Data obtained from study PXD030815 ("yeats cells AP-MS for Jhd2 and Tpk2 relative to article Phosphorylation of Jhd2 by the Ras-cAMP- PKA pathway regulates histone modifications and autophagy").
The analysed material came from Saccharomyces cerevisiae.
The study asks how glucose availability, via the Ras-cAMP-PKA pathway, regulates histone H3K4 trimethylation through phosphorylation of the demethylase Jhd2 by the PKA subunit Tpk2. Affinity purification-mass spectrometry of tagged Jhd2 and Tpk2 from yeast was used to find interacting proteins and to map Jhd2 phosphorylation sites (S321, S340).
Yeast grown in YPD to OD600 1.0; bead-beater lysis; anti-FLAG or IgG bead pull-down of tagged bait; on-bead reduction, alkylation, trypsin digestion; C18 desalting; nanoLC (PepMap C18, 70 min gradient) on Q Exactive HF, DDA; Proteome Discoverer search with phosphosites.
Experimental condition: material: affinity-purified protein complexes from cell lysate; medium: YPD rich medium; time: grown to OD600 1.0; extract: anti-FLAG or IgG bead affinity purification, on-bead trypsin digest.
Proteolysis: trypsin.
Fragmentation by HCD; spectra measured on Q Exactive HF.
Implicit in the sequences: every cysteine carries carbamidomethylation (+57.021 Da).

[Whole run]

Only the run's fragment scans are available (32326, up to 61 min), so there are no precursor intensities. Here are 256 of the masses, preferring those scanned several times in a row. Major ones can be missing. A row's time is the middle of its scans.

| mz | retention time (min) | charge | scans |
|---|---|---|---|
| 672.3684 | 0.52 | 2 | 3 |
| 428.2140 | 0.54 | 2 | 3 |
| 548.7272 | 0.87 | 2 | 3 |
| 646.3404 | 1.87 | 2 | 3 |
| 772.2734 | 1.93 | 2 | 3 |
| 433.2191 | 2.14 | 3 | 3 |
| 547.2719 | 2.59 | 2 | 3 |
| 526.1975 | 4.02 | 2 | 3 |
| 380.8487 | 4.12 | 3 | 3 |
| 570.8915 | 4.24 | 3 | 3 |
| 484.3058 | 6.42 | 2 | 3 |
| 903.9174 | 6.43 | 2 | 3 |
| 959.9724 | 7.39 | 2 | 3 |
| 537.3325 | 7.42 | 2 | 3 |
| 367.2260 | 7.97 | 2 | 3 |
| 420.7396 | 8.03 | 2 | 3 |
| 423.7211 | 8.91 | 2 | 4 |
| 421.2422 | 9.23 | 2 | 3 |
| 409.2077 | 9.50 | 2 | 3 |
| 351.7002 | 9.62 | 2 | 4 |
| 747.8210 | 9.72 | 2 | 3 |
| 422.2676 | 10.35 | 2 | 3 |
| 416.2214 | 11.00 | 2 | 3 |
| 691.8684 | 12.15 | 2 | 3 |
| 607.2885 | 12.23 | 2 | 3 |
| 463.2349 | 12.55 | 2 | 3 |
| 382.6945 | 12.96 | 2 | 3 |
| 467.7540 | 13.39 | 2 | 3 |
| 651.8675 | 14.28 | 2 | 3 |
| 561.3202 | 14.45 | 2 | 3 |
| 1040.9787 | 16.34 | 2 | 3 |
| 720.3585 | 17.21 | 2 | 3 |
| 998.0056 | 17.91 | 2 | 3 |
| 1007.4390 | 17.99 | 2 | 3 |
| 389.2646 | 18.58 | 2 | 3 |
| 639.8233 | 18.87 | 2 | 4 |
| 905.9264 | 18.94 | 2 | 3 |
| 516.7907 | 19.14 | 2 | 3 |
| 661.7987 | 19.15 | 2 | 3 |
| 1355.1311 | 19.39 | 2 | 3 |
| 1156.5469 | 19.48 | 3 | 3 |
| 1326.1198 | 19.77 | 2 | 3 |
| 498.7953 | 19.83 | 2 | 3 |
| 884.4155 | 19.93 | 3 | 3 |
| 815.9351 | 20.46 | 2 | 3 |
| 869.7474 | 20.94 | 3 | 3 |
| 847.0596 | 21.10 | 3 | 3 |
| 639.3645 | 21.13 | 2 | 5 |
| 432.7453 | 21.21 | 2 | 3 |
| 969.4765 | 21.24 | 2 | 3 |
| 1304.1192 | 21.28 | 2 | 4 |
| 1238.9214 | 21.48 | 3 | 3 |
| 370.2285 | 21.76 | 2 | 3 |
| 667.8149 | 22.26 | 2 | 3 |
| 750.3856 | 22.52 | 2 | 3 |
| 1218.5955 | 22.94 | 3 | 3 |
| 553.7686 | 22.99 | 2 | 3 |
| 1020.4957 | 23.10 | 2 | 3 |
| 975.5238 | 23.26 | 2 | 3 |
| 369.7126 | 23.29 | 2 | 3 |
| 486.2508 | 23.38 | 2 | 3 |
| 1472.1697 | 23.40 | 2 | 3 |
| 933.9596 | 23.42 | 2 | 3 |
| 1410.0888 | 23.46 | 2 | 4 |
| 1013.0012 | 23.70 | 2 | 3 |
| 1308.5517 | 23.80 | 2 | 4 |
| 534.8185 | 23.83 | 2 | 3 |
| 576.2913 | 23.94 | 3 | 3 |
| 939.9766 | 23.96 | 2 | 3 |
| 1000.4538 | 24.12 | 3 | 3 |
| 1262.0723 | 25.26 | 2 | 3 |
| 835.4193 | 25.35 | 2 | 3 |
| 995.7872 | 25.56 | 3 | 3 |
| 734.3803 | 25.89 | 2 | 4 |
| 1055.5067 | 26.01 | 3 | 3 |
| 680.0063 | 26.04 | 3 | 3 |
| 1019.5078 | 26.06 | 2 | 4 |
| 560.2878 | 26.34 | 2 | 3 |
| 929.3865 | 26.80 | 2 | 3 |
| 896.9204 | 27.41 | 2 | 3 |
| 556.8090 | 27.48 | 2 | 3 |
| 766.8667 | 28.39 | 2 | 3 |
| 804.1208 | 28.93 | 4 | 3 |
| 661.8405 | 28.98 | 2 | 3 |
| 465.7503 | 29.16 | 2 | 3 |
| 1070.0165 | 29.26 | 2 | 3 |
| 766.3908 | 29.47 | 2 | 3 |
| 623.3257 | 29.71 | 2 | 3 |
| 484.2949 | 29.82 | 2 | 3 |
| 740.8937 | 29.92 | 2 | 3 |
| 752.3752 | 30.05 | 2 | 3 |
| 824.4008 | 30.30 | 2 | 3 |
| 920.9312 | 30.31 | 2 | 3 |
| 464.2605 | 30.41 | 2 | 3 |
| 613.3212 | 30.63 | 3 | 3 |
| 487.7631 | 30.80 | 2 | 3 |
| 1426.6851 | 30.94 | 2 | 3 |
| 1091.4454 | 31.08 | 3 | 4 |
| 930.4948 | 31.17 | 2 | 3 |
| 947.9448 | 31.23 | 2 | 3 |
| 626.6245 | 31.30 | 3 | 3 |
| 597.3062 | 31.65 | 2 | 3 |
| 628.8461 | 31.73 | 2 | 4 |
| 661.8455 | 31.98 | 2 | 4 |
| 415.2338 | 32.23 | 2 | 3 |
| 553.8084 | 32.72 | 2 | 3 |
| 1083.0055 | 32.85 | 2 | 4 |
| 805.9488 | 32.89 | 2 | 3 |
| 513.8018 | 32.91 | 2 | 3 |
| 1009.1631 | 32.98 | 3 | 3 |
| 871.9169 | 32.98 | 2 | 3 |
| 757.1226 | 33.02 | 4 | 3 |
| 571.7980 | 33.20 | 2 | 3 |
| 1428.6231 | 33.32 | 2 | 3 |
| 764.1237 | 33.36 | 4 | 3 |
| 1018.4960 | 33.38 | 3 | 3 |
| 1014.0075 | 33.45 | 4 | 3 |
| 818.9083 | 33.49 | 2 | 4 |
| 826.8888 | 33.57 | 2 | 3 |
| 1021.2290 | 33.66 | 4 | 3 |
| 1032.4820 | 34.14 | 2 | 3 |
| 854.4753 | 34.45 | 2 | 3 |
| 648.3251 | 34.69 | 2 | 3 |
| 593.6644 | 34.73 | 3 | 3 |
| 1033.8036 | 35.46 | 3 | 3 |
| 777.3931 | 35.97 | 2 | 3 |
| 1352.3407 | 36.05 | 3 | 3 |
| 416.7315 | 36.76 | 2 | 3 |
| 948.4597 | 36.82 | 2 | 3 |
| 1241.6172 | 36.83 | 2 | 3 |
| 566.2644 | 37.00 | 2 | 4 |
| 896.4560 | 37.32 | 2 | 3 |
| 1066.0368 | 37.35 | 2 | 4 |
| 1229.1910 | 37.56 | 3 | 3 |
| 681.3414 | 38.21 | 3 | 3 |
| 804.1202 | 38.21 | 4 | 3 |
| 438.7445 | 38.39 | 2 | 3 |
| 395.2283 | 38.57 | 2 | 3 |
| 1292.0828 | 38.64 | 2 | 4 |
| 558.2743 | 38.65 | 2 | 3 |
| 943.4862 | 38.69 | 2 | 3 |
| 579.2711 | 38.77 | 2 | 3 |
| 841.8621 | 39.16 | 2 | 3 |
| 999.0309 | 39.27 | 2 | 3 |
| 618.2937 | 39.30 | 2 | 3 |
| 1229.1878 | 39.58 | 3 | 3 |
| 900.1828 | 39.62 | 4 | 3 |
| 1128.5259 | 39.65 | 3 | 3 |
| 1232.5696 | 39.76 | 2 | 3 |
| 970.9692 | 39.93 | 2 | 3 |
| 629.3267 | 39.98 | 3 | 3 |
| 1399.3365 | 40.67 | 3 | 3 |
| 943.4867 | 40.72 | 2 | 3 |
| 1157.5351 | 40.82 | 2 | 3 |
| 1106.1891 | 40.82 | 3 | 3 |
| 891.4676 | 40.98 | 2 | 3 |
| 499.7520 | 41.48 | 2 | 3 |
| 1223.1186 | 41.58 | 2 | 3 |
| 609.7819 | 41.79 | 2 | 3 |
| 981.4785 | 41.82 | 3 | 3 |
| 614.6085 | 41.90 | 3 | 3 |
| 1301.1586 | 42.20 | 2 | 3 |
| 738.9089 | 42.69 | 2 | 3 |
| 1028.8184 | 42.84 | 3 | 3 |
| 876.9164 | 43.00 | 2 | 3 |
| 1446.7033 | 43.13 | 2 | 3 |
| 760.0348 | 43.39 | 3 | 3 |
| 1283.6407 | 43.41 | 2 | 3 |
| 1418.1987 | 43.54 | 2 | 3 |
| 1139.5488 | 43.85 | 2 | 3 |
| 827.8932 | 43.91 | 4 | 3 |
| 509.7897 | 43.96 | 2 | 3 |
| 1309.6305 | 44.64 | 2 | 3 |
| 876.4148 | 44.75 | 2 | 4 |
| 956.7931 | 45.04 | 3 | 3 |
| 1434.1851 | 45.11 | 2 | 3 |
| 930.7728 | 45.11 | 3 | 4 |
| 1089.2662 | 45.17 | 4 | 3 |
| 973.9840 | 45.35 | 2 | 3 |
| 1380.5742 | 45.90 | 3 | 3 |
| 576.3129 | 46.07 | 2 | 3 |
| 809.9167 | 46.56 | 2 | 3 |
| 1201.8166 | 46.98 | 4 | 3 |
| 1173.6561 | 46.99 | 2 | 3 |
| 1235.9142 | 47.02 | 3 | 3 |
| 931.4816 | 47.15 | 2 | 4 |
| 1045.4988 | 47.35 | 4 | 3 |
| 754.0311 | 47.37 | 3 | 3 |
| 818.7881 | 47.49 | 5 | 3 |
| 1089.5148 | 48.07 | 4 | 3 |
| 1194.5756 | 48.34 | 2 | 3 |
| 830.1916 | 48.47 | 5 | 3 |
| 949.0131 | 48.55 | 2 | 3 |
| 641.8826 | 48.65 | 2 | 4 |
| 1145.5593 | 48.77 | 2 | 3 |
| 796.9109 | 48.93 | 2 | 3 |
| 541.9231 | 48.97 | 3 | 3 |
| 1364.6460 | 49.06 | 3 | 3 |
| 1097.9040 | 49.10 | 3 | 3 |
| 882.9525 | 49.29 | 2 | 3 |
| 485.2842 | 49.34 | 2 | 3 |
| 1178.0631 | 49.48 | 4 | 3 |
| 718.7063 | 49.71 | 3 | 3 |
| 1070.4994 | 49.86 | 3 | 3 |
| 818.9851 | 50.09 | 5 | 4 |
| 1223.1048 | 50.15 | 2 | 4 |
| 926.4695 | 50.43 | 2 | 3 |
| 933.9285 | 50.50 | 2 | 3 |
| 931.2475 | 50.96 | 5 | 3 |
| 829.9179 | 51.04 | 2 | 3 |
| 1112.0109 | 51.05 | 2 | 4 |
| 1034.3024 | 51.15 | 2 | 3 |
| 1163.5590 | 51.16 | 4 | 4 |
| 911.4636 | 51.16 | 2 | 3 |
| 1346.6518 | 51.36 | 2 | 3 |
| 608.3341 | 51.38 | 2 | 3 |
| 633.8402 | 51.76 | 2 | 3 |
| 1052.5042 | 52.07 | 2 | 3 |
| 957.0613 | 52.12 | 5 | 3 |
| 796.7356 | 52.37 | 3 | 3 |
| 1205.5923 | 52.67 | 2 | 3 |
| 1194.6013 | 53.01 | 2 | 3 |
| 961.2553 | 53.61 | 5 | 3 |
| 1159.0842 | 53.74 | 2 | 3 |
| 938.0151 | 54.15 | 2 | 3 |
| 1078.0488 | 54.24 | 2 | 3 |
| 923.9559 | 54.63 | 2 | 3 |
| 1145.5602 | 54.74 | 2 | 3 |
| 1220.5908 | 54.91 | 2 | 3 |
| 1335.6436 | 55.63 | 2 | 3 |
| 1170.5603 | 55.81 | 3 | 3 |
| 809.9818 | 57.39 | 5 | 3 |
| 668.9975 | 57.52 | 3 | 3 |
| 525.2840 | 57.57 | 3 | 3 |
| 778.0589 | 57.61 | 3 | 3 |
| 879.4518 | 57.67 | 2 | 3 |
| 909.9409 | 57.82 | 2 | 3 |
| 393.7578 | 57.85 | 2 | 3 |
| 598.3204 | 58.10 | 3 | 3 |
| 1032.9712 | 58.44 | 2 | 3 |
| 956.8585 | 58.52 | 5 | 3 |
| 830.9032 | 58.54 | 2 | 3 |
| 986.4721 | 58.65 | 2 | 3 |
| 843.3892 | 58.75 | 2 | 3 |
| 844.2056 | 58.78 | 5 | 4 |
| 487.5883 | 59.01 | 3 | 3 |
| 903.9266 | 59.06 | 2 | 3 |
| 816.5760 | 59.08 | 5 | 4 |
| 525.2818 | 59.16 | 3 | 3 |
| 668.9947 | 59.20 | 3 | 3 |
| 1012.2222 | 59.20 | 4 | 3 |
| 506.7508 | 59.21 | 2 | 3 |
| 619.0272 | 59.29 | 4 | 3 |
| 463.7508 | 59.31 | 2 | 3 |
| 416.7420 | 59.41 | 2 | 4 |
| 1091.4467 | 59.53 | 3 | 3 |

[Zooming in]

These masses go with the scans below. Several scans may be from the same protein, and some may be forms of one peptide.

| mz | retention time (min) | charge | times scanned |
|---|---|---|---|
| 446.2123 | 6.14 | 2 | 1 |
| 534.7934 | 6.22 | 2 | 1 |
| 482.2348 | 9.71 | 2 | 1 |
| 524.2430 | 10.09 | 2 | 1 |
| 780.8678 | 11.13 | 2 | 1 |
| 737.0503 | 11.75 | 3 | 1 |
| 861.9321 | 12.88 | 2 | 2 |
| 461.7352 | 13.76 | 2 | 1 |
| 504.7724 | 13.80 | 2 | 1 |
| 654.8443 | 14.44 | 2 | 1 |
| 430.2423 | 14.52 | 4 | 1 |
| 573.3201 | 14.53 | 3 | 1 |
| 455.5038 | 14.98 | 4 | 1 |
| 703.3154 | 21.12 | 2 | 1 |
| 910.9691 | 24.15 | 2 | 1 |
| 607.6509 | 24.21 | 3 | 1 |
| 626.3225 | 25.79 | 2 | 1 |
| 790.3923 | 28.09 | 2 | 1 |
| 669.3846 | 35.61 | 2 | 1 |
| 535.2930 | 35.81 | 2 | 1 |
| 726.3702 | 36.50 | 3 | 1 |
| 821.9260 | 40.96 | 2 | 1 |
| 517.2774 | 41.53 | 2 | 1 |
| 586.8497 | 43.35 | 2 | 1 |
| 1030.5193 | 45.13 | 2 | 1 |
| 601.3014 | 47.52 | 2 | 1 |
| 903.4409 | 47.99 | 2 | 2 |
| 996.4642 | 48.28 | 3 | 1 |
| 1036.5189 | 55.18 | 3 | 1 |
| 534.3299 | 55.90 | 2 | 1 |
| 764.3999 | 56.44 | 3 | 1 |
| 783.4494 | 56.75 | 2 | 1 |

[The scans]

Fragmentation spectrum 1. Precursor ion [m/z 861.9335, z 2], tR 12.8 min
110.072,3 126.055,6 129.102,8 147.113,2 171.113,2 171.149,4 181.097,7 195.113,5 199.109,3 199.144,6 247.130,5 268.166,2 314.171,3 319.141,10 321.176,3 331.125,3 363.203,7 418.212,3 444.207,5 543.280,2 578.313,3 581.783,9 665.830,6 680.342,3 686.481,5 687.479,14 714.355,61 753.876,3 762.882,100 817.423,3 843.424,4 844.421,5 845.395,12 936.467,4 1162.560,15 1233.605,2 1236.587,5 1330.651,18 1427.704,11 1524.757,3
Rank 1: PTPPPAPEASAESGLSSK
Confidence: very strong, 99%
Other contenders: n/a
Matched peaks: [(147.113, "y1"), (321.176, "y3"), (578.313, "y6"), (936.467, "y10"), (1162.560, "y12"), (581.783, "y12^2"), (1233.605, "y13"), (1330.651, "y14"), (665.830, "y14^2"), (1427.704, "y15"), (714.355, "y15^2"), (1524.757, "y16"), (762.882, "y16^2"), (199.109, "b2"), (129.102, "y1-H2O"), (753.876, "y16-H2O^2"), (181.097, "b2-H2O"), (171.113, "a2"), (268.166, "a3"), (195.113, "int PP"), (363.203, "int PPPA")]

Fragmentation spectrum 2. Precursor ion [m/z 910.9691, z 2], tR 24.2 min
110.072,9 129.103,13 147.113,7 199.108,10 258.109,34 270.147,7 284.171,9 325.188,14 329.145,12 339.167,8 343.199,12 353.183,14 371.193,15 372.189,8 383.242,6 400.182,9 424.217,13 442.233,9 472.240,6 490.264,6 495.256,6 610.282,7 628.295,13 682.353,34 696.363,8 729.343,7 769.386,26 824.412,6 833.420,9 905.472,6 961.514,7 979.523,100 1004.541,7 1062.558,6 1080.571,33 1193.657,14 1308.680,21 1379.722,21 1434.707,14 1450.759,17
Rank 1: EGAIAADLTPISPSDVHK
Confidence: very strong, 99%
Other contenders: n/a
Matched peaks: [(147.113, "y1"), (284.171, "y2"), (383.242, "y3"), (682.353, "y6"), (769.386, "y7"), (979.523, "y9"), (490.264, "y9^2"), (1080.571, "y10"), (1193.657, "y11"), (1308.680, "y12"), (1379.722, "y13"), (1450.759, "y14"), (258.109, "b3"), (371.193, "b4"), (442.233, "b5"), (628.295, "b7"), (129.103, "y1-H2O"), (961.514, "y9-H2O"), (1062.558, "y10-H2O"), (353.183, "b4-H2O"), (424.217, "b5-H2O"), (495.256, "b6-H2O"), (610.282, "b7-H2O"), (824.412, "b9-H2O"), (343.199, "a4"), (199.108, "int TP"), (110.072, "imm(H)")]

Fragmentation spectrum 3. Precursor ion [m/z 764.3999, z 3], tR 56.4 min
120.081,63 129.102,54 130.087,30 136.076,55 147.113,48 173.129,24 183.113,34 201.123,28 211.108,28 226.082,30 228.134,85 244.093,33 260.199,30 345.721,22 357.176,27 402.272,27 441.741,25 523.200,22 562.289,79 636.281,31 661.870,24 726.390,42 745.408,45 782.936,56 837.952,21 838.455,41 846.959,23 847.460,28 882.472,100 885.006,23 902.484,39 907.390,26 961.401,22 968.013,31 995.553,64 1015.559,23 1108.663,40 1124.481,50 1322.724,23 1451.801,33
Rank 1: LNENQQLEDVLLHDVEAALK
Confidence: very strong, 99%
Other contenders: n/a
Matched peaks: [(147.113, "y1"), (260.199, "y2"), (402.272, "y4"), (745.408, "y7"), (882.472, "y8"), (441.741, "y8^2"), (995.553, "y9"), (1322.724, "y12"), (661.870, "y12^2"), (1451.801, "y13"), (726.390, "y13^2"), (782.936, "y14^2"), (846.959, "y15^2"), (968.013, "y17^2"), (228.134, "b2"), (357.176, "b3"), (129.102, "y1-H2O"), (130.087, "y1-NH3"), (837.952, "y15-H2O^2"), (838.455, "y15-NH3^2"), (902.484, "y16-NH3^2"), (211.108, "b2-NH3"), (226.082, "int NE-H2O"), (244.093, "int NE"), (847.460, "y15^2 iso1")]

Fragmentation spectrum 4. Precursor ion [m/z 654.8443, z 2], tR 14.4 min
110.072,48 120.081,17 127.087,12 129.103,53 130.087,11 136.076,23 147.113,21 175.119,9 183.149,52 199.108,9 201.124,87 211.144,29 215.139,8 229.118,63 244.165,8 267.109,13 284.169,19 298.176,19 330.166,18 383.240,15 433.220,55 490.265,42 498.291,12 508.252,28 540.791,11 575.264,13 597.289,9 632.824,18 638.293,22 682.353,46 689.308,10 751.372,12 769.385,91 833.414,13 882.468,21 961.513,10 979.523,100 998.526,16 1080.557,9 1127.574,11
Against scan 2, the neutral mass is about 512.25 Da lighter. The peaks in common include that scan's y1, y2, y3, y6, y7, y9 and y9^2.
Rank 1: DLTPISPSDVHK
Confidence: very strong, 99%
Other contenders: n/a
Matched peaks: [(147.113, "y1"), (284.169, "y2"), (383.240, "y3"), (682.353, "y6"), (769.385, "y7"), (882.468, "y8"), (979.523, "y9"), (490.265, "y9^2"), (540.791, "y10^2"), (229.118, "b2"), (330.166, "b3"), (129.103, "y1-H2O"), (130.087, "y1-NH3"), (751.372, "y7-H2O"), (433.220, "y8-NH3^2"), (961.513, "y9-H2O"), (201.124, "a2"), (183.149, "int PI-CO"), (199.108, "int TP"), (211.144, "int PI"), (215.139, "int LT"), (298.176, "int PIS"), (597.289, "int PISPSD"), (110.072, "imm(H)")]

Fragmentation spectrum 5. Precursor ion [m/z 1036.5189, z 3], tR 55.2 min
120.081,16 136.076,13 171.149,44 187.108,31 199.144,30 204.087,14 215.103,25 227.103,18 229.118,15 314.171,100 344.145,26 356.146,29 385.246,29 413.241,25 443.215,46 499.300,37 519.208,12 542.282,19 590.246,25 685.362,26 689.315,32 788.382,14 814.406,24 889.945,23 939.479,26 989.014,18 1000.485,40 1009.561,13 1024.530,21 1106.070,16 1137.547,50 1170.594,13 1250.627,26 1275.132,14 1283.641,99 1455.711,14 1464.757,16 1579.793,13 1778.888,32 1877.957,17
Rank 1: VVDVEPEEYAVVAQDTIIHWEGEPINR
Confidence: very strong, 99%
Other contenders: n/a
Matched peaks: [(499.300, "y4"), (685.362, "y6"), (814.406, "y7"), (1000.485, "y8"), (1137.547, "y9"), (1250.627, "y10"), (1464.757, "y12"), (1579.793, "y13"), (1778.888, "y15"), (889.945, "y15^2"), (1877.957, "y16"), (939.479, "y16^2"), (989.014, "y17^2"), (1024.530, "y18^2"), (1106.070, "y19^2"), (1170.594, "y20^2"), (1283.641, "y22^2"), (199.144, "b2"), (314.171, "b3"), (413.241, "b4"), (542.282, "b5"), (1275.132, "y22-NH3^2"), (171.149, "a2"), (385.246, "a4"), (187.108, "int VD-CO"), (215.103, "int VD"), (227.103, "int EP"), (229.118, "int VE"), (344.145, "int DVE"), (356.146, "int EPE"), (443.215, "int VDVE"), (519.208, "int PEEY"), (590.246, "int PEEYA"), (689.315, "int PEEYAV"), (136.076, "imm(Y)")]

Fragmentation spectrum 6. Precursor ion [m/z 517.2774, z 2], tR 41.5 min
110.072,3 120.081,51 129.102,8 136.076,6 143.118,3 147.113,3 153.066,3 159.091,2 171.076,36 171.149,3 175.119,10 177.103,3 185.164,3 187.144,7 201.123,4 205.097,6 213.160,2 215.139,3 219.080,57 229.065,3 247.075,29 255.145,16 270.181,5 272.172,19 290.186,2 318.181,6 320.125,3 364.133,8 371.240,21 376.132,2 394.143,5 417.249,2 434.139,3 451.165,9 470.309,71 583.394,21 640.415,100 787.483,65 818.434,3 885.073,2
Rank 1: DMFGIVVPR
Confidence: very strong, 99%
Other contenders: n/a
Matched peaks: [(175.119, "y1"), (272.172, "y2"), (371.240, "y3"), (470.309, "y4"), (583.394, "y5"), (640.415, "y6"), (787.483, "y7"), (247.075, "b2"), (394.143, "b3"), (451.165, "b4"), (255.145, "y2-NH3"), (229.065, "b2-H2O"), (376.132, "b3-H2O"), (219.080, "a2"), (177.103, "int FG-CO"), (185.164, "int IV-CO"), (205.097, "int FG"), (213.160, "int IV"), (270.181, "int GIV"), (318.181, "int FGI"), (417.249, "int FGIV"), (120.081, "imm(F)")]

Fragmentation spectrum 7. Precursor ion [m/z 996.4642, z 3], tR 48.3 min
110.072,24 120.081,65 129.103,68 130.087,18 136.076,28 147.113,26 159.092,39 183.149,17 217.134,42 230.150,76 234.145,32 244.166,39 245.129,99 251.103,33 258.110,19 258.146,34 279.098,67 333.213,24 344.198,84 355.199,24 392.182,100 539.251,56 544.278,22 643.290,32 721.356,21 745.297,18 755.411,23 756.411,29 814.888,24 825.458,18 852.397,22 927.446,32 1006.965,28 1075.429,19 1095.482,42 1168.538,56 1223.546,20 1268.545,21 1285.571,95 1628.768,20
Rank 1: DYIFIPEKPATSSEWQDQMCDIVSK
Confidence: strong, 90%
Other contenders: n/a
Matched peaks: [(147.113, "y1"), (234.145, "y2"), (333.213, "y3"), (721.356, "y6"), (852.397, "y7"), (1095.482, "y9"), (1223.546, "y10"), (1168.538, "y20^2"), (279.098, "b2"), (392.182, "b3"), (539.251, "b4"), (129.103, "y1-H2O"), (130.087, "y1-NH3"), (251.103, "a2"), (230.150, "int EK-CO"), (258.146, "int EK"), (355.199, "int PEK"), (120.081, "imm(F)"), (136.076, "imm(Y)"), (159.092, "imm(W)")]

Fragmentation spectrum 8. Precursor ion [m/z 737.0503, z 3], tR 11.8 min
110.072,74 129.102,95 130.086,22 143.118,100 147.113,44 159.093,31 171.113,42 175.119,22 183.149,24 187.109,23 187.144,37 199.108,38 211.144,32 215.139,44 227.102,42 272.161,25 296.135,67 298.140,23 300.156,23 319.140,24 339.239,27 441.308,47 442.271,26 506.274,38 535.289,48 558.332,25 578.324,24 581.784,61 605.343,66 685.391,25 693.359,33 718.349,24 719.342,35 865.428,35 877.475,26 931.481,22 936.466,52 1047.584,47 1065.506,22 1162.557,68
Compared with scan 1, the neutral mass is about 486.28 Da heavier. The peaks in common include that scan's y1, y10, y12 and y12^2. Moved by the same mass: that scan's b2 to 685.391 (b7 here).
Rank 1: AVSTKPTPPPAPEASAESGLSSK
Confidence: strong, 90%
Other contenders: n/a
Matched peaks: [(147.113, "y1"), (865.428, "y9"), (936.466, "y10"), (1065.506, "y11"), (1162.557, "y12"), (581.784, "y12^2"), (171.113, "b2"), (685.391, "b7"), (1047.584, "b11"), (129.102, "y1-H2O"), (130.086, "y1-NH3"), (143.118, "a2"), (298.140, "int APE")]

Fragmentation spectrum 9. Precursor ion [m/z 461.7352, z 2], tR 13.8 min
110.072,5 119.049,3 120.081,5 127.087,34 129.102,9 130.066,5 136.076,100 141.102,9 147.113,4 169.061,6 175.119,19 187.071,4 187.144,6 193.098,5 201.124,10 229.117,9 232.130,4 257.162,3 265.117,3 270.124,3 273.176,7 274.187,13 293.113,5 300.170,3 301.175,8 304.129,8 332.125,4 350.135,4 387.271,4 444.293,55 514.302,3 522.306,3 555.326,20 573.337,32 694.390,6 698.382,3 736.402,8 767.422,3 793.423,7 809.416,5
Rank 1: EGYEGLVR
Confidence: very strong, 99%
Other contenders: n/a
Matched peaks: [(175.119, "y1"), (274.187, "y2"), (387.271, "y3"), (444.293, "y4"), (573.337, "y5"), (736.402, "y6"), (793.423, "y7"), (187.071, "b2"), (350.135, "b3"), (257.162, "y2-NH3"), (555.326, "y5-H2O"), (169.061, "b2-H2O"), (332.125, "b3-H2O"), (265.117, "int YE-CO"), (293.113, "int YE"), (136.076, "imm(Y)")]

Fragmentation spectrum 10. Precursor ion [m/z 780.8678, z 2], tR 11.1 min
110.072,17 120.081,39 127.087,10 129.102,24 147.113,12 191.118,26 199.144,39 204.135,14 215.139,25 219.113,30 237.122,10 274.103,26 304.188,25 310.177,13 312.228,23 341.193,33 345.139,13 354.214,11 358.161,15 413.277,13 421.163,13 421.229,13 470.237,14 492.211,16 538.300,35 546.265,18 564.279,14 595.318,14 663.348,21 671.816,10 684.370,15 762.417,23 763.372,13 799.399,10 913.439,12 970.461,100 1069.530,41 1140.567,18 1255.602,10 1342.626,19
Rank 1: FASDAVGNDTLEHGK
Confidence: very strong, 99%
Other contenders: n/a
Matched peaks: [(147.113, "y1"), (204.135, "y2"), (341.193, "y3"), (470.237, "y4"), (684.370, "y6"), (799.399, "y7"), (913.439, "y8"), (970.461, "y9"), (1069.530, "y10"), (1140.567, "y11"), (1255.602, "y12"), (1342.626, "y13"), (671.816, "y13^2"), (219.113, "b2"), (492.211, "b5"), (129.102, "y1-H2O"), (191.118, "a2"), (215.139, "int TL"), (274.103, "int ASD"), (345.139, "int ASDA"), (110.072, "imm(H)"), (120.081, "imm(F)")]

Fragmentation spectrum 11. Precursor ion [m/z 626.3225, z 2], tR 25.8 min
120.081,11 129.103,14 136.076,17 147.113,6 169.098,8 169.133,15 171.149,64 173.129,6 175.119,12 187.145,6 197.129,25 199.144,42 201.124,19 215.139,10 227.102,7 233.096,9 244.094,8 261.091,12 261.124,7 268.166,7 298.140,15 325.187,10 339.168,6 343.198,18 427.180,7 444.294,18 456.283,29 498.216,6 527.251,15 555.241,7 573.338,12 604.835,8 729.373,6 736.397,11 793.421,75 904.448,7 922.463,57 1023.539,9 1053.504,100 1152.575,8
Compared with scan 9, the neutral mass is about 329.17 Da heavier. The peaks in common include scan 9's y1, y4, y5, y6 and y7.
Rank 1: VVMEGYEGLVR
Confidence: very strong, 99%
Other contenders: n/a
Matched peaks: [(175.119, "y1"), (444.294, "y4"), (573.338, "y5"), (736.397, "y6"), (793.421, "y7"), (922.463, "y8"), (1053.504, "y9"), (527.251, "y9^2"), (1152.575, "y10"), (199.144, "b2"), (904.448, "y8-H2O"), (171.149, "a2"), (233.096, "int ME-CO"), (261.091, "int ME"), (136.076, "imm(Y)")]

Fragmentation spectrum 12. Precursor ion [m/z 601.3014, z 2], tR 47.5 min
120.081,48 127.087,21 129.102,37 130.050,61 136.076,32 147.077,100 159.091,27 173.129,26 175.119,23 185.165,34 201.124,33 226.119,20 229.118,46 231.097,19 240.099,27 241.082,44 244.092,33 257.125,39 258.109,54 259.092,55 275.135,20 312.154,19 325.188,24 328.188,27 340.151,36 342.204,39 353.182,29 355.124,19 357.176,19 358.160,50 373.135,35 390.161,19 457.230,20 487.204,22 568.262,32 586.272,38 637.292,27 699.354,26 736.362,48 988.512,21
Rank 1: EEVIDLLDQQ
Confidence: very strong, 99%
Other contenders: n/a
Matched peaks: [(147.077, "y1"), (275.135, "y2"), (390.161, "y3"), (259.092, "b2"), (358.160, "b3"), (586.272, "b5"), (699.354, "b6"), (130.050, "y1-NH3"), (257.125, "y2-H2O"), (258.109, "y2-NH3"), (373.135, "y3-NH3"), (241.082, "b2-H2O"), (340.151, "b3-H2O"), (568.262, "b5-H2O"), (231.097, "a2"), (201.124, "int EV-CO"), (229.118, "int EV"), (244.092, "int DQ"), (328.188, "int VID"), (342.204, "int EVI"), (357.176, "int LDQ"), (457.230, "int EVID")]

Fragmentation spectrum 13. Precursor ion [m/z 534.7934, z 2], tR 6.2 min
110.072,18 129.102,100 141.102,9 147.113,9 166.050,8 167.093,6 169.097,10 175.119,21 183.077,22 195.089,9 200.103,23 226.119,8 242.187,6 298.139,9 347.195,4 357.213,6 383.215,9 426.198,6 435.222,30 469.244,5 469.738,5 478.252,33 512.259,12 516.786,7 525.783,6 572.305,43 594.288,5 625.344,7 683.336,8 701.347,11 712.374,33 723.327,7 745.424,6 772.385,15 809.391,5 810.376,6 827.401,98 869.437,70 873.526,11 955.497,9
Rank 1: IKDSIEAHR
Confidence: very strong, 99%
Other contenders: n/a
Matched peaks: [(175.119, "y1"), (383.215, "y3"), (512.259, "y4"), (625.344, "y5"), (712.374, "y6"), (827.401, "y7"), (955.497, "y8"), (478.252, "y8^2"), (242.187, "b2"), (357.213, "b3"), (809.391, "y7-H2O"), (810.376, "y7-NH3"), (469.244, "y8-H2O^2"), (469.738, "y8-NH3^2"), (110.072, "imm(H)")]

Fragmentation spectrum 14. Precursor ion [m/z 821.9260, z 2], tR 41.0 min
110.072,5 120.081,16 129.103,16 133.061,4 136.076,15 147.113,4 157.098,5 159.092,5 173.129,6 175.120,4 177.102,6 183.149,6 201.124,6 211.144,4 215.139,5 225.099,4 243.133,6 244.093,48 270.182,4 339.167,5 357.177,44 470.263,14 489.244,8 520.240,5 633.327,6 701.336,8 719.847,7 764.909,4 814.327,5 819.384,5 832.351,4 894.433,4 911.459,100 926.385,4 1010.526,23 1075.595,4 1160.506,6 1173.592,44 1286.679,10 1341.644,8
Rank 1: DQLIYVPLPDENAR
Confidence: very strong, 99%
Other contenders: n/a
Matched peaks: [(175.120, "y1"), (489.244, "y4"), (911.459, "y8"), (1010.526, "y9"), (1173.592, "y10"), (1286.679, "y11"), (244.093, "b2"), (357.177, "b3"), (470.263, "b4"), (633.327, "b5"), (894.433, "y8-NH3"), (339.167, "b3-H2O"), (183.149, "int PL-CO"), (211.144, "int PL"), (136.076, "imm(Y)")]

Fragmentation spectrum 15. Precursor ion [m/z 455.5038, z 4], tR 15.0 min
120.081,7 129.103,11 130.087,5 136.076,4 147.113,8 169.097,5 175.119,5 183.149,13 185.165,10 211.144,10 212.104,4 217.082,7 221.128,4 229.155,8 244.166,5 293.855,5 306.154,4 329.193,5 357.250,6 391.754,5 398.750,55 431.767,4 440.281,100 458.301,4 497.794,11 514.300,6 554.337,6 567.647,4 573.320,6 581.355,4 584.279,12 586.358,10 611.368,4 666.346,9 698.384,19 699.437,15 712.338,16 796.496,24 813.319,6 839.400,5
Rank 1: TNRPDQIDPAILRPGR
Confidence: very strong, 99%
Other contenders: n/a
Matched peaks: [(175.119, "y1"), (329.193, "y3"), (391.754, "y7^2"), (440.281, "y8^2"), (293.855, "y8^3"), (497.794, "y9^2"), (554.337, "y10^2"), (573.320, "y15^3"), (584.279, "b5"), (712.338, "b6"), (581.355, "y5-NH3"), (431.767, "y8-NH3^2")]

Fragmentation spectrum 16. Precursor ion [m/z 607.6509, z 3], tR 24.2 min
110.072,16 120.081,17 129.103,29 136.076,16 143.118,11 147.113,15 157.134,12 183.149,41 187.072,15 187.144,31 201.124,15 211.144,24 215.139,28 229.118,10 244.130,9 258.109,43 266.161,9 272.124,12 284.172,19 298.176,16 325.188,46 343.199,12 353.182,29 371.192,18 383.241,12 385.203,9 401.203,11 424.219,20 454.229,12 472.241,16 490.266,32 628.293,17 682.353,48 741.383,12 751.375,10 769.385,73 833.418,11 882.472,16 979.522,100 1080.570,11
Same neutral mass as scan 2, at another charge and at about the same time. The peaks in common include scan 2's y1, y2, y3, y6, y7, y9, y9^2 and y10.
Rank 1: EGAIAADLTPISPSDVHK
Confidence: very strong, 99%
Other contenders: n/a
Matched peaks: [(147.113, "y1"), (284.172, "y2"), (383.241, "y3"), (682.353, "y6"), (769.385, "y7"), (882.472, "y8"), (979.522, "y9"), (490.266, "y9^2"), (1080.570, "y10"), (187.072, "b2"), (258.109, "b3"), (371.192, "b4"), (628.293, "b7"), (741.383, "b8"), (129.103, "y1-H2O"), (266.161, "y2-H2O"), (751.375, "y7-H2O"), (353.182, "b4-H2O"), (424.219, "b5-H2O"), (343.199, "a4"), (183.149, "int PI-CO"), (187.144, "int LT-CO"), (201.124, "int IS"), (211.144, "int PI"), (215.139, "int LT"), (229.118, "int DL"), (272.124, "int SPS"), (298.176, "int PIS"), (401.203, "int ADLT"), (110.072, "imm(H)")]

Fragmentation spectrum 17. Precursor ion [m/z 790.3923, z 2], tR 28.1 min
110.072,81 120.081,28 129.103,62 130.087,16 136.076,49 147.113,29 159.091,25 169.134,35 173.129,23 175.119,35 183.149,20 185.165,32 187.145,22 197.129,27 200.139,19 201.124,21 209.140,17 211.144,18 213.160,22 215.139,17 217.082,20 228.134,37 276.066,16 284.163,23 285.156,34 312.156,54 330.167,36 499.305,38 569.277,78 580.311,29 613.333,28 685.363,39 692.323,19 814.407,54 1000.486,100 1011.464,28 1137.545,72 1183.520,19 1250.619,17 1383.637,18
Against scan 5, this peptide measures about 1527.76 Da lighter. Recurring here: that scan's y6, y7, y8, y9 and y10.
Rank 1: DTIIHWEGEPINR
Confidence: strong, 90%
Other contenders: n/a
Matched peaks: [(175.119, "y1"), (685.363, "y6"), (814.407, "y7"), (1000.486, "y8"), (1137.545, "y9"), (569.277, "y9^2"), (1250.619, "y10"), (217.082, "b2"), (330.167, "b3"), (580.311, "b5"), (312.156, "b3-H2O"), (183.149, "int PI-CO"), (187.145, "int TI-CO"), (197.129, "int TI-H2O"), (200.139, "int IN-CO"), (211.144, "int PI"), (215.139, "int TI"), (228.134, "int IN"), (110.072, "imm(H)"), (159.091, "imm(W)")]

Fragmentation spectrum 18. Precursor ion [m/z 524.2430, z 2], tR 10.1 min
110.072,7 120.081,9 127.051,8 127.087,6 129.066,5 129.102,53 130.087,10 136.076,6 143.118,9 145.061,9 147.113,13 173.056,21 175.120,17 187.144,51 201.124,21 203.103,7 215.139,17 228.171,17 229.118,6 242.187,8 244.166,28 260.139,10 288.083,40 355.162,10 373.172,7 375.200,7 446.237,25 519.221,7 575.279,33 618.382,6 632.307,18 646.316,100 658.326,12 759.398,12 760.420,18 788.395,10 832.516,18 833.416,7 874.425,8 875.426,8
Rank 1: DGSGVLCDPK
Confidence: very strong, 99%
Other contenders: n/a
Matched peaks: [(147.113, "y1"), (244.166, "y2"), (519.221, "y4"), (632.307, "y5"), (788.395, "y7"), (875.426, "y8"), (173.056, "b2"), (129.102, "y1-H2O"), (130.087, "y1-NH3"), (145.061, "a2")]

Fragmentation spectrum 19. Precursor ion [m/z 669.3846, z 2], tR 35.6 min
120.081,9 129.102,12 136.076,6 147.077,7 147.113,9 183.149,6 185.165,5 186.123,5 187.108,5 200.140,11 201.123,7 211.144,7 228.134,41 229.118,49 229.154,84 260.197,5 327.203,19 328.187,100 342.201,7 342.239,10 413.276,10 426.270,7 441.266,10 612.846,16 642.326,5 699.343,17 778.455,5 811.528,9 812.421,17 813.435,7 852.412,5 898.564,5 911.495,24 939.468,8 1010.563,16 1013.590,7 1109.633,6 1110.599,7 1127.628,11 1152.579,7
Rank 1: IPNDSPDLLILK
Confidence: very strong, 99%
Other contenders: n/a
Matched peaks: [(147.113, "y1"), (260.197, "y2"), (811.528, "y7"), (898.564, "y8"), (1013.590, "y9"), (1127.628, "y10"), (612.846, "y11^2"), (211.144, "b2"), (852.412, "b8"), (129.102, "y1-H2O"), (441.266, "y8-NH3^2"), (1109.633, "y10-H2O"), (1110.599, "y10-NH3"), (183.149, "a2")]

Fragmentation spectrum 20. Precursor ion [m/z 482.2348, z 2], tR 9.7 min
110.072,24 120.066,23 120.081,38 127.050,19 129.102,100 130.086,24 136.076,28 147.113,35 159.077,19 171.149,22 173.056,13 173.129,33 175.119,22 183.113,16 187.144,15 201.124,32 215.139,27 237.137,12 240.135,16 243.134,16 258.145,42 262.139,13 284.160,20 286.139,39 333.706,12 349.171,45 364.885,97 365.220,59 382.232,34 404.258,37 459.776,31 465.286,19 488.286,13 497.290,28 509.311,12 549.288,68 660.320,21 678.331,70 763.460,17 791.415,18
Rank 1: GDIESISDK
Confidence: very strong, 99%
Other contenders: n/a
Matched peaks: [(147.113, "y1"), (262.139, "y2"), (349.171, "y3"), (549.288, "y5"), (678.331, "y6"), (791.415, "y7"), (173.056, "b2"), (286.139, "b3"), (129.102, "y1-H2O"), (130.086, "y1-NH3"), (660.320, "y6-H2O"), (258.145, "a3")]

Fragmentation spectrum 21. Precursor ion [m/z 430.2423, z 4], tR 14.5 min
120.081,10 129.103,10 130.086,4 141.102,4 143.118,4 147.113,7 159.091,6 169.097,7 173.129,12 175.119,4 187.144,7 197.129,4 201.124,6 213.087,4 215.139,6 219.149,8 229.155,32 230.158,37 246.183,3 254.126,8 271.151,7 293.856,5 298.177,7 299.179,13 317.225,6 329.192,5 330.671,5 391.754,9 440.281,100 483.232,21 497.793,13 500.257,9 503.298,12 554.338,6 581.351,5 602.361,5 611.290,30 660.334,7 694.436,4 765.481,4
Relative to scan 15, this peptide measures about 101.05 Da lighter. Recurring here: that scan's y1, y3, y7^2, y8^2, y8^3, y9^2 and y10^2. Moved by the same mass: scan 15's b5 to 483.232 (b4 here), b6 to 611.290 (b5 here).
Rank 1: NRPDQIDPAILRPGR
Confidence: very strong, 99%
Other contenders: n/a
Matched peaks: [(175.119, "y1"), (329.192, "y3"), (391.754, "y7^2"), (440.281, "y8^2"), (293.856, "y8^3"), (497.793, "y9^2"), (554.338, "y10^2"), (271.151, "b2"), (483.232, "b4"), (611.290, "b5"), (581.351, "y5-NH3"), (694.436, "y6-NH3"), (765.481, "y7-NH3"), (254.126, "b2-NH3"), (141.102, "int PA-CO"), (169.097, "int PA"), (213.087, "int PD")]

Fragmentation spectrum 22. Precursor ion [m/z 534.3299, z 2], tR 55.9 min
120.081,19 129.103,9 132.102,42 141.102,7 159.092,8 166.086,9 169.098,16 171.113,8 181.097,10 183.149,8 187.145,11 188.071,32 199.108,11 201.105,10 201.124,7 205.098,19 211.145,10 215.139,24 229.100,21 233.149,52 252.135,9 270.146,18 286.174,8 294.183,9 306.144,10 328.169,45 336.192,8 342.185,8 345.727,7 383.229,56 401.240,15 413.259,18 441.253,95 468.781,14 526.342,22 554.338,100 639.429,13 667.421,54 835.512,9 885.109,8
Rank 1: IPMVLIPATL
Confidence: very strong, 99%
Other contenders: n/a
Matched peaks: [(132.102, "y1"), (233.149, "y2"), (401.240, "y4"), (211.145, "b2"), (342.185, "b3"), (441.253, "b4"), (554.338, "b5"), (667.421, "b6"), (835.512, "b8"), (215.139, "y2-H2O"), (286.174, "y3-H2O"), (383.229, "y4-H2O"), (183.149, "a2"), (413.259, "a4"), (526.342, "a5"), (639.429, "a6"), (141.102, "int PA-CO"), (169.098, "int PA"), (201.105, "int PM-CO"), (229.100, "int PM"), (252.135, "int PAT-H2O"), (270.146, "int PAT"), (328.169, "int PMV")]

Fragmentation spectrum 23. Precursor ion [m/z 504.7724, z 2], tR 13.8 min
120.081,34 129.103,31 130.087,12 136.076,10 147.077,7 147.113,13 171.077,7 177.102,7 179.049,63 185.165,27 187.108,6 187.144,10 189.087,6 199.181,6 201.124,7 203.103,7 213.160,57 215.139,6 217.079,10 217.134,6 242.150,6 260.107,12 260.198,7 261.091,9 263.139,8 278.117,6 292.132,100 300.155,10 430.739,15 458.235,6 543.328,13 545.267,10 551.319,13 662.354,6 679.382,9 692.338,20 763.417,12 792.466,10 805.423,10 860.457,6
Rank 1: TDLQYQLK
Confidence: very strong, 99%
Other contenders: n/a
Matched peaks: [(147.113, "y1"), (260.198, "y2"), (551.319, "y4"), (679.382, "y5"), (792.466, "y6"), (217.079, "b2"), (129.103, "y1-H2O"), (130.087, "y1-NH3"), (662.354, "y5-NH3"), (189.087, "a2"), (136.076, "imm(Y)")]

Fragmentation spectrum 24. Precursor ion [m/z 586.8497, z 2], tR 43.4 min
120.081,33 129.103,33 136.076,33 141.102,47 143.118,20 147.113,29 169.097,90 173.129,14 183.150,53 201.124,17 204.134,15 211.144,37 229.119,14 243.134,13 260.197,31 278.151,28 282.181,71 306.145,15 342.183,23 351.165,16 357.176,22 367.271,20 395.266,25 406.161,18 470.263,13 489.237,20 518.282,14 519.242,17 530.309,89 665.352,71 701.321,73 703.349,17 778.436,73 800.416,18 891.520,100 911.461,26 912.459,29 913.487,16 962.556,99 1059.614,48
Rank 1: IPALIFEEIK
Confidence: very strong, 99%
Other contenders: n/a
Matched peaks: [(147.113, "y1"), (260.197, "y2"), (518.282, "y4"), (665.352, "y5"), (778.436, "y6"), (891.520, "y7"), (962.556, "y8"), (1059.614, "y9"), (530.309, "y9^2"), (211.144, "b2"), (282.181, "b3"), (395.266, "b4"), (129.103, "y1-H2O"), (183.150, "a2"), (367.271, "a4"), (141.102, "int PA-CO"), (169.097, "int PA"), (243.134, "int EI"), (406.161, "int FEE"), (519.242, "int IFEE"), (120.081, "imm(F)")]

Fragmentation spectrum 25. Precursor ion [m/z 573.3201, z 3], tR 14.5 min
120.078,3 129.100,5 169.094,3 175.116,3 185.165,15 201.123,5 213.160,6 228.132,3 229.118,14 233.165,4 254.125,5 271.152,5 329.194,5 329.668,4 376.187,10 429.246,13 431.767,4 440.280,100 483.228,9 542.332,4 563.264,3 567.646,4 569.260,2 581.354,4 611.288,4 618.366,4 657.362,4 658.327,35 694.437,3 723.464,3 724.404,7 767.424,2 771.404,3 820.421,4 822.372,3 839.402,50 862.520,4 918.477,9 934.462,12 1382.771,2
The same neutral mass as scan 21, at another charge and at about the same time. The peaks in common include that scan's b2, b4, b5, y1, y3 and y8^2.
Rank 1: NRPDQIDPAILRPGR
Confidence: strong, 90%
Other contenders: n/a
Matched peaks: [(175.116, "y1"), (329.194, "y3"), (440.280, "y8^2"), (618.366, "y11^2"), (724.404, "y13^2"), (271.152, "b2"), (483.228, "b4"), (611.288, "b5"), (839.402, "b7"), (581.354, "y5-NH3"), (694.437, "y6-NH3"), (862.520, "y8-NH3"), (431.767, "y8-NH3^2"), (254.125, "b2-NH3"), (822.372, "b7-NH3"), (567.646, "parent-NH3^3"), (201.123, "int ID-CO"), (229.118, "int ID"), (569.260, "int PDQID")]

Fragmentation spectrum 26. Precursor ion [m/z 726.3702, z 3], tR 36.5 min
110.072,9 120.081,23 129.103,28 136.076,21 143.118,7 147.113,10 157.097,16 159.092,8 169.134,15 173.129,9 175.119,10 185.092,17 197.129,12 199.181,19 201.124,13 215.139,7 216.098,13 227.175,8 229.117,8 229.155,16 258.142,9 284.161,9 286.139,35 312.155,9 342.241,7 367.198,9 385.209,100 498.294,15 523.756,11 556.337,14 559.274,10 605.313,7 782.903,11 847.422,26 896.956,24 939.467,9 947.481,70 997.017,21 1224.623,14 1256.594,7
Rank 1: SQLSHHLQDALNDLSIEEK
Confidence: strong, 90%
Other contenders: n/a
Matched peaks: [(147.113, "y1"), (605.313, "y5"), (216.098, "b2"), (523.756, "b9^2"), (559.274, "b10^2"), (129.103, "y1-H2O"), (258.142, "y2-H2O"), (312.155, "b3-NH3"), (110.072, "imm(H)")]

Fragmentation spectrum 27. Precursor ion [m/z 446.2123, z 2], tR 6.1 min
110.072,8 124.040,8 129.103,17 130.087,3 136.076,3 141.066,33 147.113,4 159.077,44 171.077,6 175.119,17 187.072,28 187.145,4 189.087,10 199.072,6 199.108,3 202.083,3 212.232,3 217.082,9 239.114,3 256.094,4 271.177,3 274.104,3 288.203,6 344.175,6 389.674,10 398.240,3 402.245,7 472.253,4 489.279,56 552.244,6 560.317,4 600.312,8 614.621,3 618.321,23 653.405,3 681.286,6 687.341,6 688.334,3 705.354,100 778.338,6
Rank 1: GESESNLR
Confidence: weak, 50%
Other contenders: GESESNIR (weak, 50%)
Matched peaks, assuming the first: [(175.119, "y1"), (288.203, "y2"), (402.245, "y3"), (489.279, "y4"), (618.321, "y5"), (705.354, "y6"), (187.072, "b2"), (274.104, "b3"), (271.177, "y2-NH3"), (472.253, "y4-NH3"), (600.312, "y5-H2O"), (687.341, "y6-H2O"), (688.334, "y6-NH3"), (344.175, "y6-H2O^2"), (256.094, "b3-H2O"), (159.077, "a2"), (189.087, "int ES-CO"), (199.072, "int ES-H2O"), (202.083, "int SN"), (217.082, "int ES")]

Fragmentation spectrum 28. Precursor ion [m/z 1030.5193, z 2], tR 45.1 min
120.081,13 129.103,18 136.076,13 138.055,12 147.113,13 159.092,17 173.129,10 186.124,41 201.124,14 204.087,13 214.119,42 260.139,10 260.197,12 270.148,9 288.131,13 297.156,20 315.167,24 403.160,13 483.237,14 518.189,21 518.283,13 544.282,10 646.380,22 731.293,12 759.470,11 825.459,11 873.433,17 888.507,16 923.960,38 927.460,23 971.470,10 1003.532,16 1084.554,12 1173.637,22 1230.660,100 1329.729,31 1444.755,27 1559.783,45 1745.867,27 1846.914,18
Rank 1: NVTWDDVGGLDEIKEELK
Confidence: strong, 90%
Other contenders: n/a
Matched peaks: [(147.113, "y1"), (260.197, "y2"), (518.283, "y4"), (646.380, "y5"), (759.470, "y6"), (888.507, "y7"), (1003.532, "y8"), (1173.637, "y10"), (1230.660, "y11"), (1329.729, "y12"), (1444.755, "y13"), (1559.783, "y14"), (1745.867, "y15"), (873.433, "y15^2"), (1846.914, "y16"), (923.960, "y16^2"), (214.119, "b2"), (315.167, "b3"), (129.103, "y1-H2O"), (297.156, "b3-H2O"), (483.237, "b4-H2O"), (186.124, "a2"), (173.129, "int VT-CO"), (201.124, "int VT"), (403.160, "int TWD"), (518.189, "int TWDD"), (159.092, "imm(W)")]

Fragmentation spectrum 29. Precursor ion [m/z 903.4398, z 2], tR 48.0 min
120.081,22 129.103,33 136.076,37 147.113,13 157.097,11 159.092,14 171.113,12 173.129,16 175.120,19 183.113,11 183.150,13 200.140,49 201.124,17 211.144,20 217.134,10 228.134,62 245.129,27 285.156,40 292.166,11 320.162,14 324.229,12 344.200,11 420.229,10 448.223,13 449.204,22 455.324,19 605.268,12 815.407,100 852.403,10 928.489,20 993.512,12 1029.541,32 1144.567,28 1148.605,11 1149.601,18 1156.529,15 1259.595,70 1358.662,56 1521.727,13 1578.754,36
Rank 1: NLGYVDDTLPLWEDR
Confidence: very strong, 99%
Other contenders: n/a
Matched peaks: [(175.120, "y1"), (605.268, "y4"), (815.407, "y6"), (928.489, "y7"), (1029.541, "y8"), (1144.567, "y9"), (1259.595, "y10"), (1358.662, "y11"), (1521.727, "y12"), (1578.754, "y13"), (228.134, "b2"), (285.156, "b3"), (448.223, "b4"), (200.140, "a2"), (420.229, "a4"), (171.113, "int LG"), (183.150, "int LP-CO"), (211.144, "int LP"), (320.162, "int GYV"), (324.229, "int LPL"), (136.076, "imm(Y)"), (159.092, "imm(W)")]

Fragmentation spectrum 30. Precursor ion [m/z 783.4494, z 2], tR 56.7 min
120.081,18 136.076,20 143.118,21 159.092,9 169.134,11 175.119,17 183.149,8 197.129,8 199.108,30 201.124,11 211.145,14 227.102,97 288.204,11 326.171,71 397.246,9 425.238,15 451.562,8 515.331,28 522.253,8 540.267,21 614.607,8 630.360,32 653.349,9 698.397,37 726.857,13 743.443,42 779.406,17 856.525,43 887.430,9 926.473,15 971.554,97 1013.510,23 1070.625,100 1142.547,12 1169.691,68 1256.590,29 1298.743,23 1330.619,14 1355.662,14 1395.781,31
Rank 1: AVPEVVDLIDNLLR
Confidence: very strong, 99%
Other contenders: n/a
Matched peaks: [(175.119, "y1"), (288.204, "y2"), (515.331, "y4"), (630.360, "y5"), (743.443, "y6"), (856.525, "y7"), (971.554, "y8"), (1070.625, "y9"), (1169.691, "y10"), (1298.743, "y11"), (1395.781, "y12"), (698.397, "y12^2"), (143.118, "a2"), (169.134, "int VP-CO"), (197.129, "int VP"), (199.108, "int PE-CO"), (227.102, "int PE"), (326.171, "int VPE"), (425.238, "int VPEV"), (540.267, "int PEVVD"), (653.349, "int PEVVDL")]

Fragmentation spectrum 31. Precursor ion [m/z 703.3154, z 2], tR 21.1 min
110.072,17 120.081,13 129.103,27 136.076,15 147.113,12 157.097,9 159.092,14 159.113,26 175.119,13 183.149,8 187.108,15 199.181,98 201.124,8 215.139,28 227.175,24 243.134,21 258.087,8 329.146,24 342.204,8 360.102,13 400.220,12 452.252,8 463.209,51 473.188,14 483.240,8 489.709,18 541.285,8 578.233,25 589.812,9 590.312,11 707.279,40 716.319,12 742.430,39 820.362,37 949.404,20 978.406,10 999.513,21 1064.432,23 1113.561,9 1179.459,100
Rank 1: LIDDELEDGACR
Confidence: very strong, 99%
Other contenders: n/a
Matched peaks: [(175.119, "y1"), (463.209, "y4"), (578.233, "y5"), (707.279, "y6"), (820.362, "y7"), (949.404, "y8"), (1064.432, "y9"), (1179.459, "y10"), (227.175, "b2"), (342.204, "b3"), (199.181, "a2"), (215.139, "int EL-CO"), (243.134, "int EL"), (360.102, "int DDE"), (473.188, "int IDDE")]

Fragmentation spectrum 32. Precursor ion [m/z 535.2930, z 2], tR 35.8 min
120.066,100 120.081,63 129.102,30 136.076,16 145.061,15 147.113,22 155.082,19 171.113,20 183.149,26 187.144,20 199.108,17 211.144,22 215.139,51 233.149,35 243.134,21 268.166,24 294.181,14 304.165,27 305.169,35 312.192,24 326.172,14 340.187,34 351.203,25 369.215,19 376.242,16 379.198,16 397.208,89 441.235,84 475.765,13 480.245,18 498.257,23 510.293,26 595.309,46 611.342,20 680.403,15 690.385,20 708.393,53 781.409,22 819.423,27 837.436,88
Rank 1: TPLEPGLELT
Confidence: very strong, 99%
Other contenders: n/a
Matched peaks: [(120.066, "y1"), (233.149, "y2"), (199.108, "b2"), (312.192, "b3"), (441.235, "b4"), (595.309, "b6"), (708.393, "b7"), (837.436, "b8"), (215.139, "y2-H2O"), (611.342, "y6-H2O"), (294.181, "b3-H2O"), (690.385, "b7-H2O"), (819.423, "b8-H2O"), (171.113, "a2"), (155.082, "int PG"), (183.149, "int PL-CO"), (211.144, "int PL"), (243.134, "int LE"), (268.166, "int PGL"), (340.187, "int PLE"), (397.208, "int LEPG"), (510.293, "int PGLEL")]

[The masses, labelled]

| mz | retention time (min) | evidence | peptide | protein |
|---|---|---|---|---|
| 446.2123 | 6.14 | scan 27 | GESESNLR (I or L uncertain) | CDC48 |
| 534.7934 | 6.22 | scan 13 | IKDSIEAHR | CDC48 |
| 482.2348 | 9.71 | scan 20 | GDIESISDK | GDH2 |
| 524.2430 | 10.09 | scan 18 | DGSGVLCDPK | GDH2 |
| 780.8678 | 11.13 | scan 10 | FASDAVGNDTLEHGK | GDH2 |
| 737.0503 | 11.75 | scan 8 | AVSTKPTPPPAPEASAESGLSSK | PFK2 |
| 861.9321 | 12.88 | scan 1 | PTPPPAPEASAESGLSSK | PFK2 |
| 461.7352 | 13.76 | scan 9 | EGYEGLVR | PFK2 |
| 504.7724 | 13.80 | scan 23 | TDLQYQLK | SSO2 |
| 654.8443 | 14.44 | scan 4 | DLTPISPSDVHK | PFK2 |
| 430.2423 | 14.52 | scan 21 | NRPDQIDPAILRPGR | CDC48 |
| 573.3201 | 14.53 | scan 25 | NRPDQIDPAILRPGR | CDC48 |
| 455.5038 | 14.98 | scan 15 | TNRPDQIDPAILRPGR | CDC48 |
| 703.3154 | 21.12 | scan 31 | LIDDELEDGACR | CDC48 |
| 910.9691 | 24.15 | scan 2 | EGAIAADLTPISPSDVHK | PFK2 |
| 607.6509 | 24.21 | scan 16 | EGAIAADLTPISPSDVHK | PFK2 |
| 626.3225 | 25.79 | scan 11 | VVMEGYEGLVR | PFK2 |
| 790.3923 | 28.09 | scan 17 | DTIIHWEGEPINR | CDC48 |
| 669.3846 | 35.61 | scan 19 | IPNDSPDLLILK | GDH2 |
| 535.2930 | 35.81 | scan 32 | TPLEPGLELT | CDC48 |
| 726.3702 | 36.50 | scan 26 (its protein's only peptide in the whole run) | SQLSHHLQDALNDLSIEEK | SAP155 (rests on one peptide) |
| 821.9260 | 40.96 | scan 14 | DQLIYVPLPDENAR | CDC48 |
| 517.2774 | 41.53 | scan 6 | DMFGIVVPR | SSB1 |
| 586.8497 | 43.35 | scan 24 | IPALIFEEIK | CKA2 |
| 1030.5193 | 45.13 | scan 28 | NVTWDDVGGLDEIKEELK | CDC48 |
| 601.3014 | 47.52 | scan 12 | EEVIDLLDQQ | GDH2 |
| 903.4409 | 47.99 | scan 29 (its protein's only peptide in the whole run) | NLGYVDDTLPLWEDR | SGT1 (rests on one peptide) |
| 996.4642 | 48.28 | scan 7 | DYIFIPEKPATSSEWQDQMCDIVSK | PFK2 |
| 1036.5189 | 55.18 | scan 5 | VVDVEPEEYAVVAQDTIIHWEGEPINR | CDC48 |
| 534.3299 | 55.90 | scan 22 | IPMVLIPATL | PFK2 |
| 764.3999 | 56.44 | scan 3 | LNENQQLEDVLLHDVEAALK | GDH2 |
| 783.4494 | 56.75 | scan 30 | AVPEVVDLIDNLLR | CKA2 |

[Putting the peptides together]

- Scans 1, 2, 4, 7, 8, 9, 11, 16 and 22: 8 peptides of ATP-dependent 6-phosphofructokinase subunit beta (PFK2, P16862). These scans cover residues 146-168, 231-241, 408-432, 447-464 and 708-717 of its 959 residues.
- Scans 3, 10, 12, 18, 19 and 20: 6 peptides of NAD-specific glutamate dehydrogenase (GDH2, P33327). These scans cover residues 43-52, 148-162, 238-246, 338-357, 506-517 and 777-786 of its 1092 residues.
- Scans 5, 13, 14, 15, 17, 21, 25, 27, 28, 31 and 32: 10 peptides of Cell division control protein 48 (CDC48, P25694). These scans cover residues 82-93, 175-201, 290-297, 483-500, 633-648, 650-663, 674-683 and 709-717 of its 835 residues.
- Scans 24 and 30: 2 peptides of Casein kinase II subunit alpha' (CKA2, P19454). These scans cover residues 119-128 and 303-316 of its 339 residues.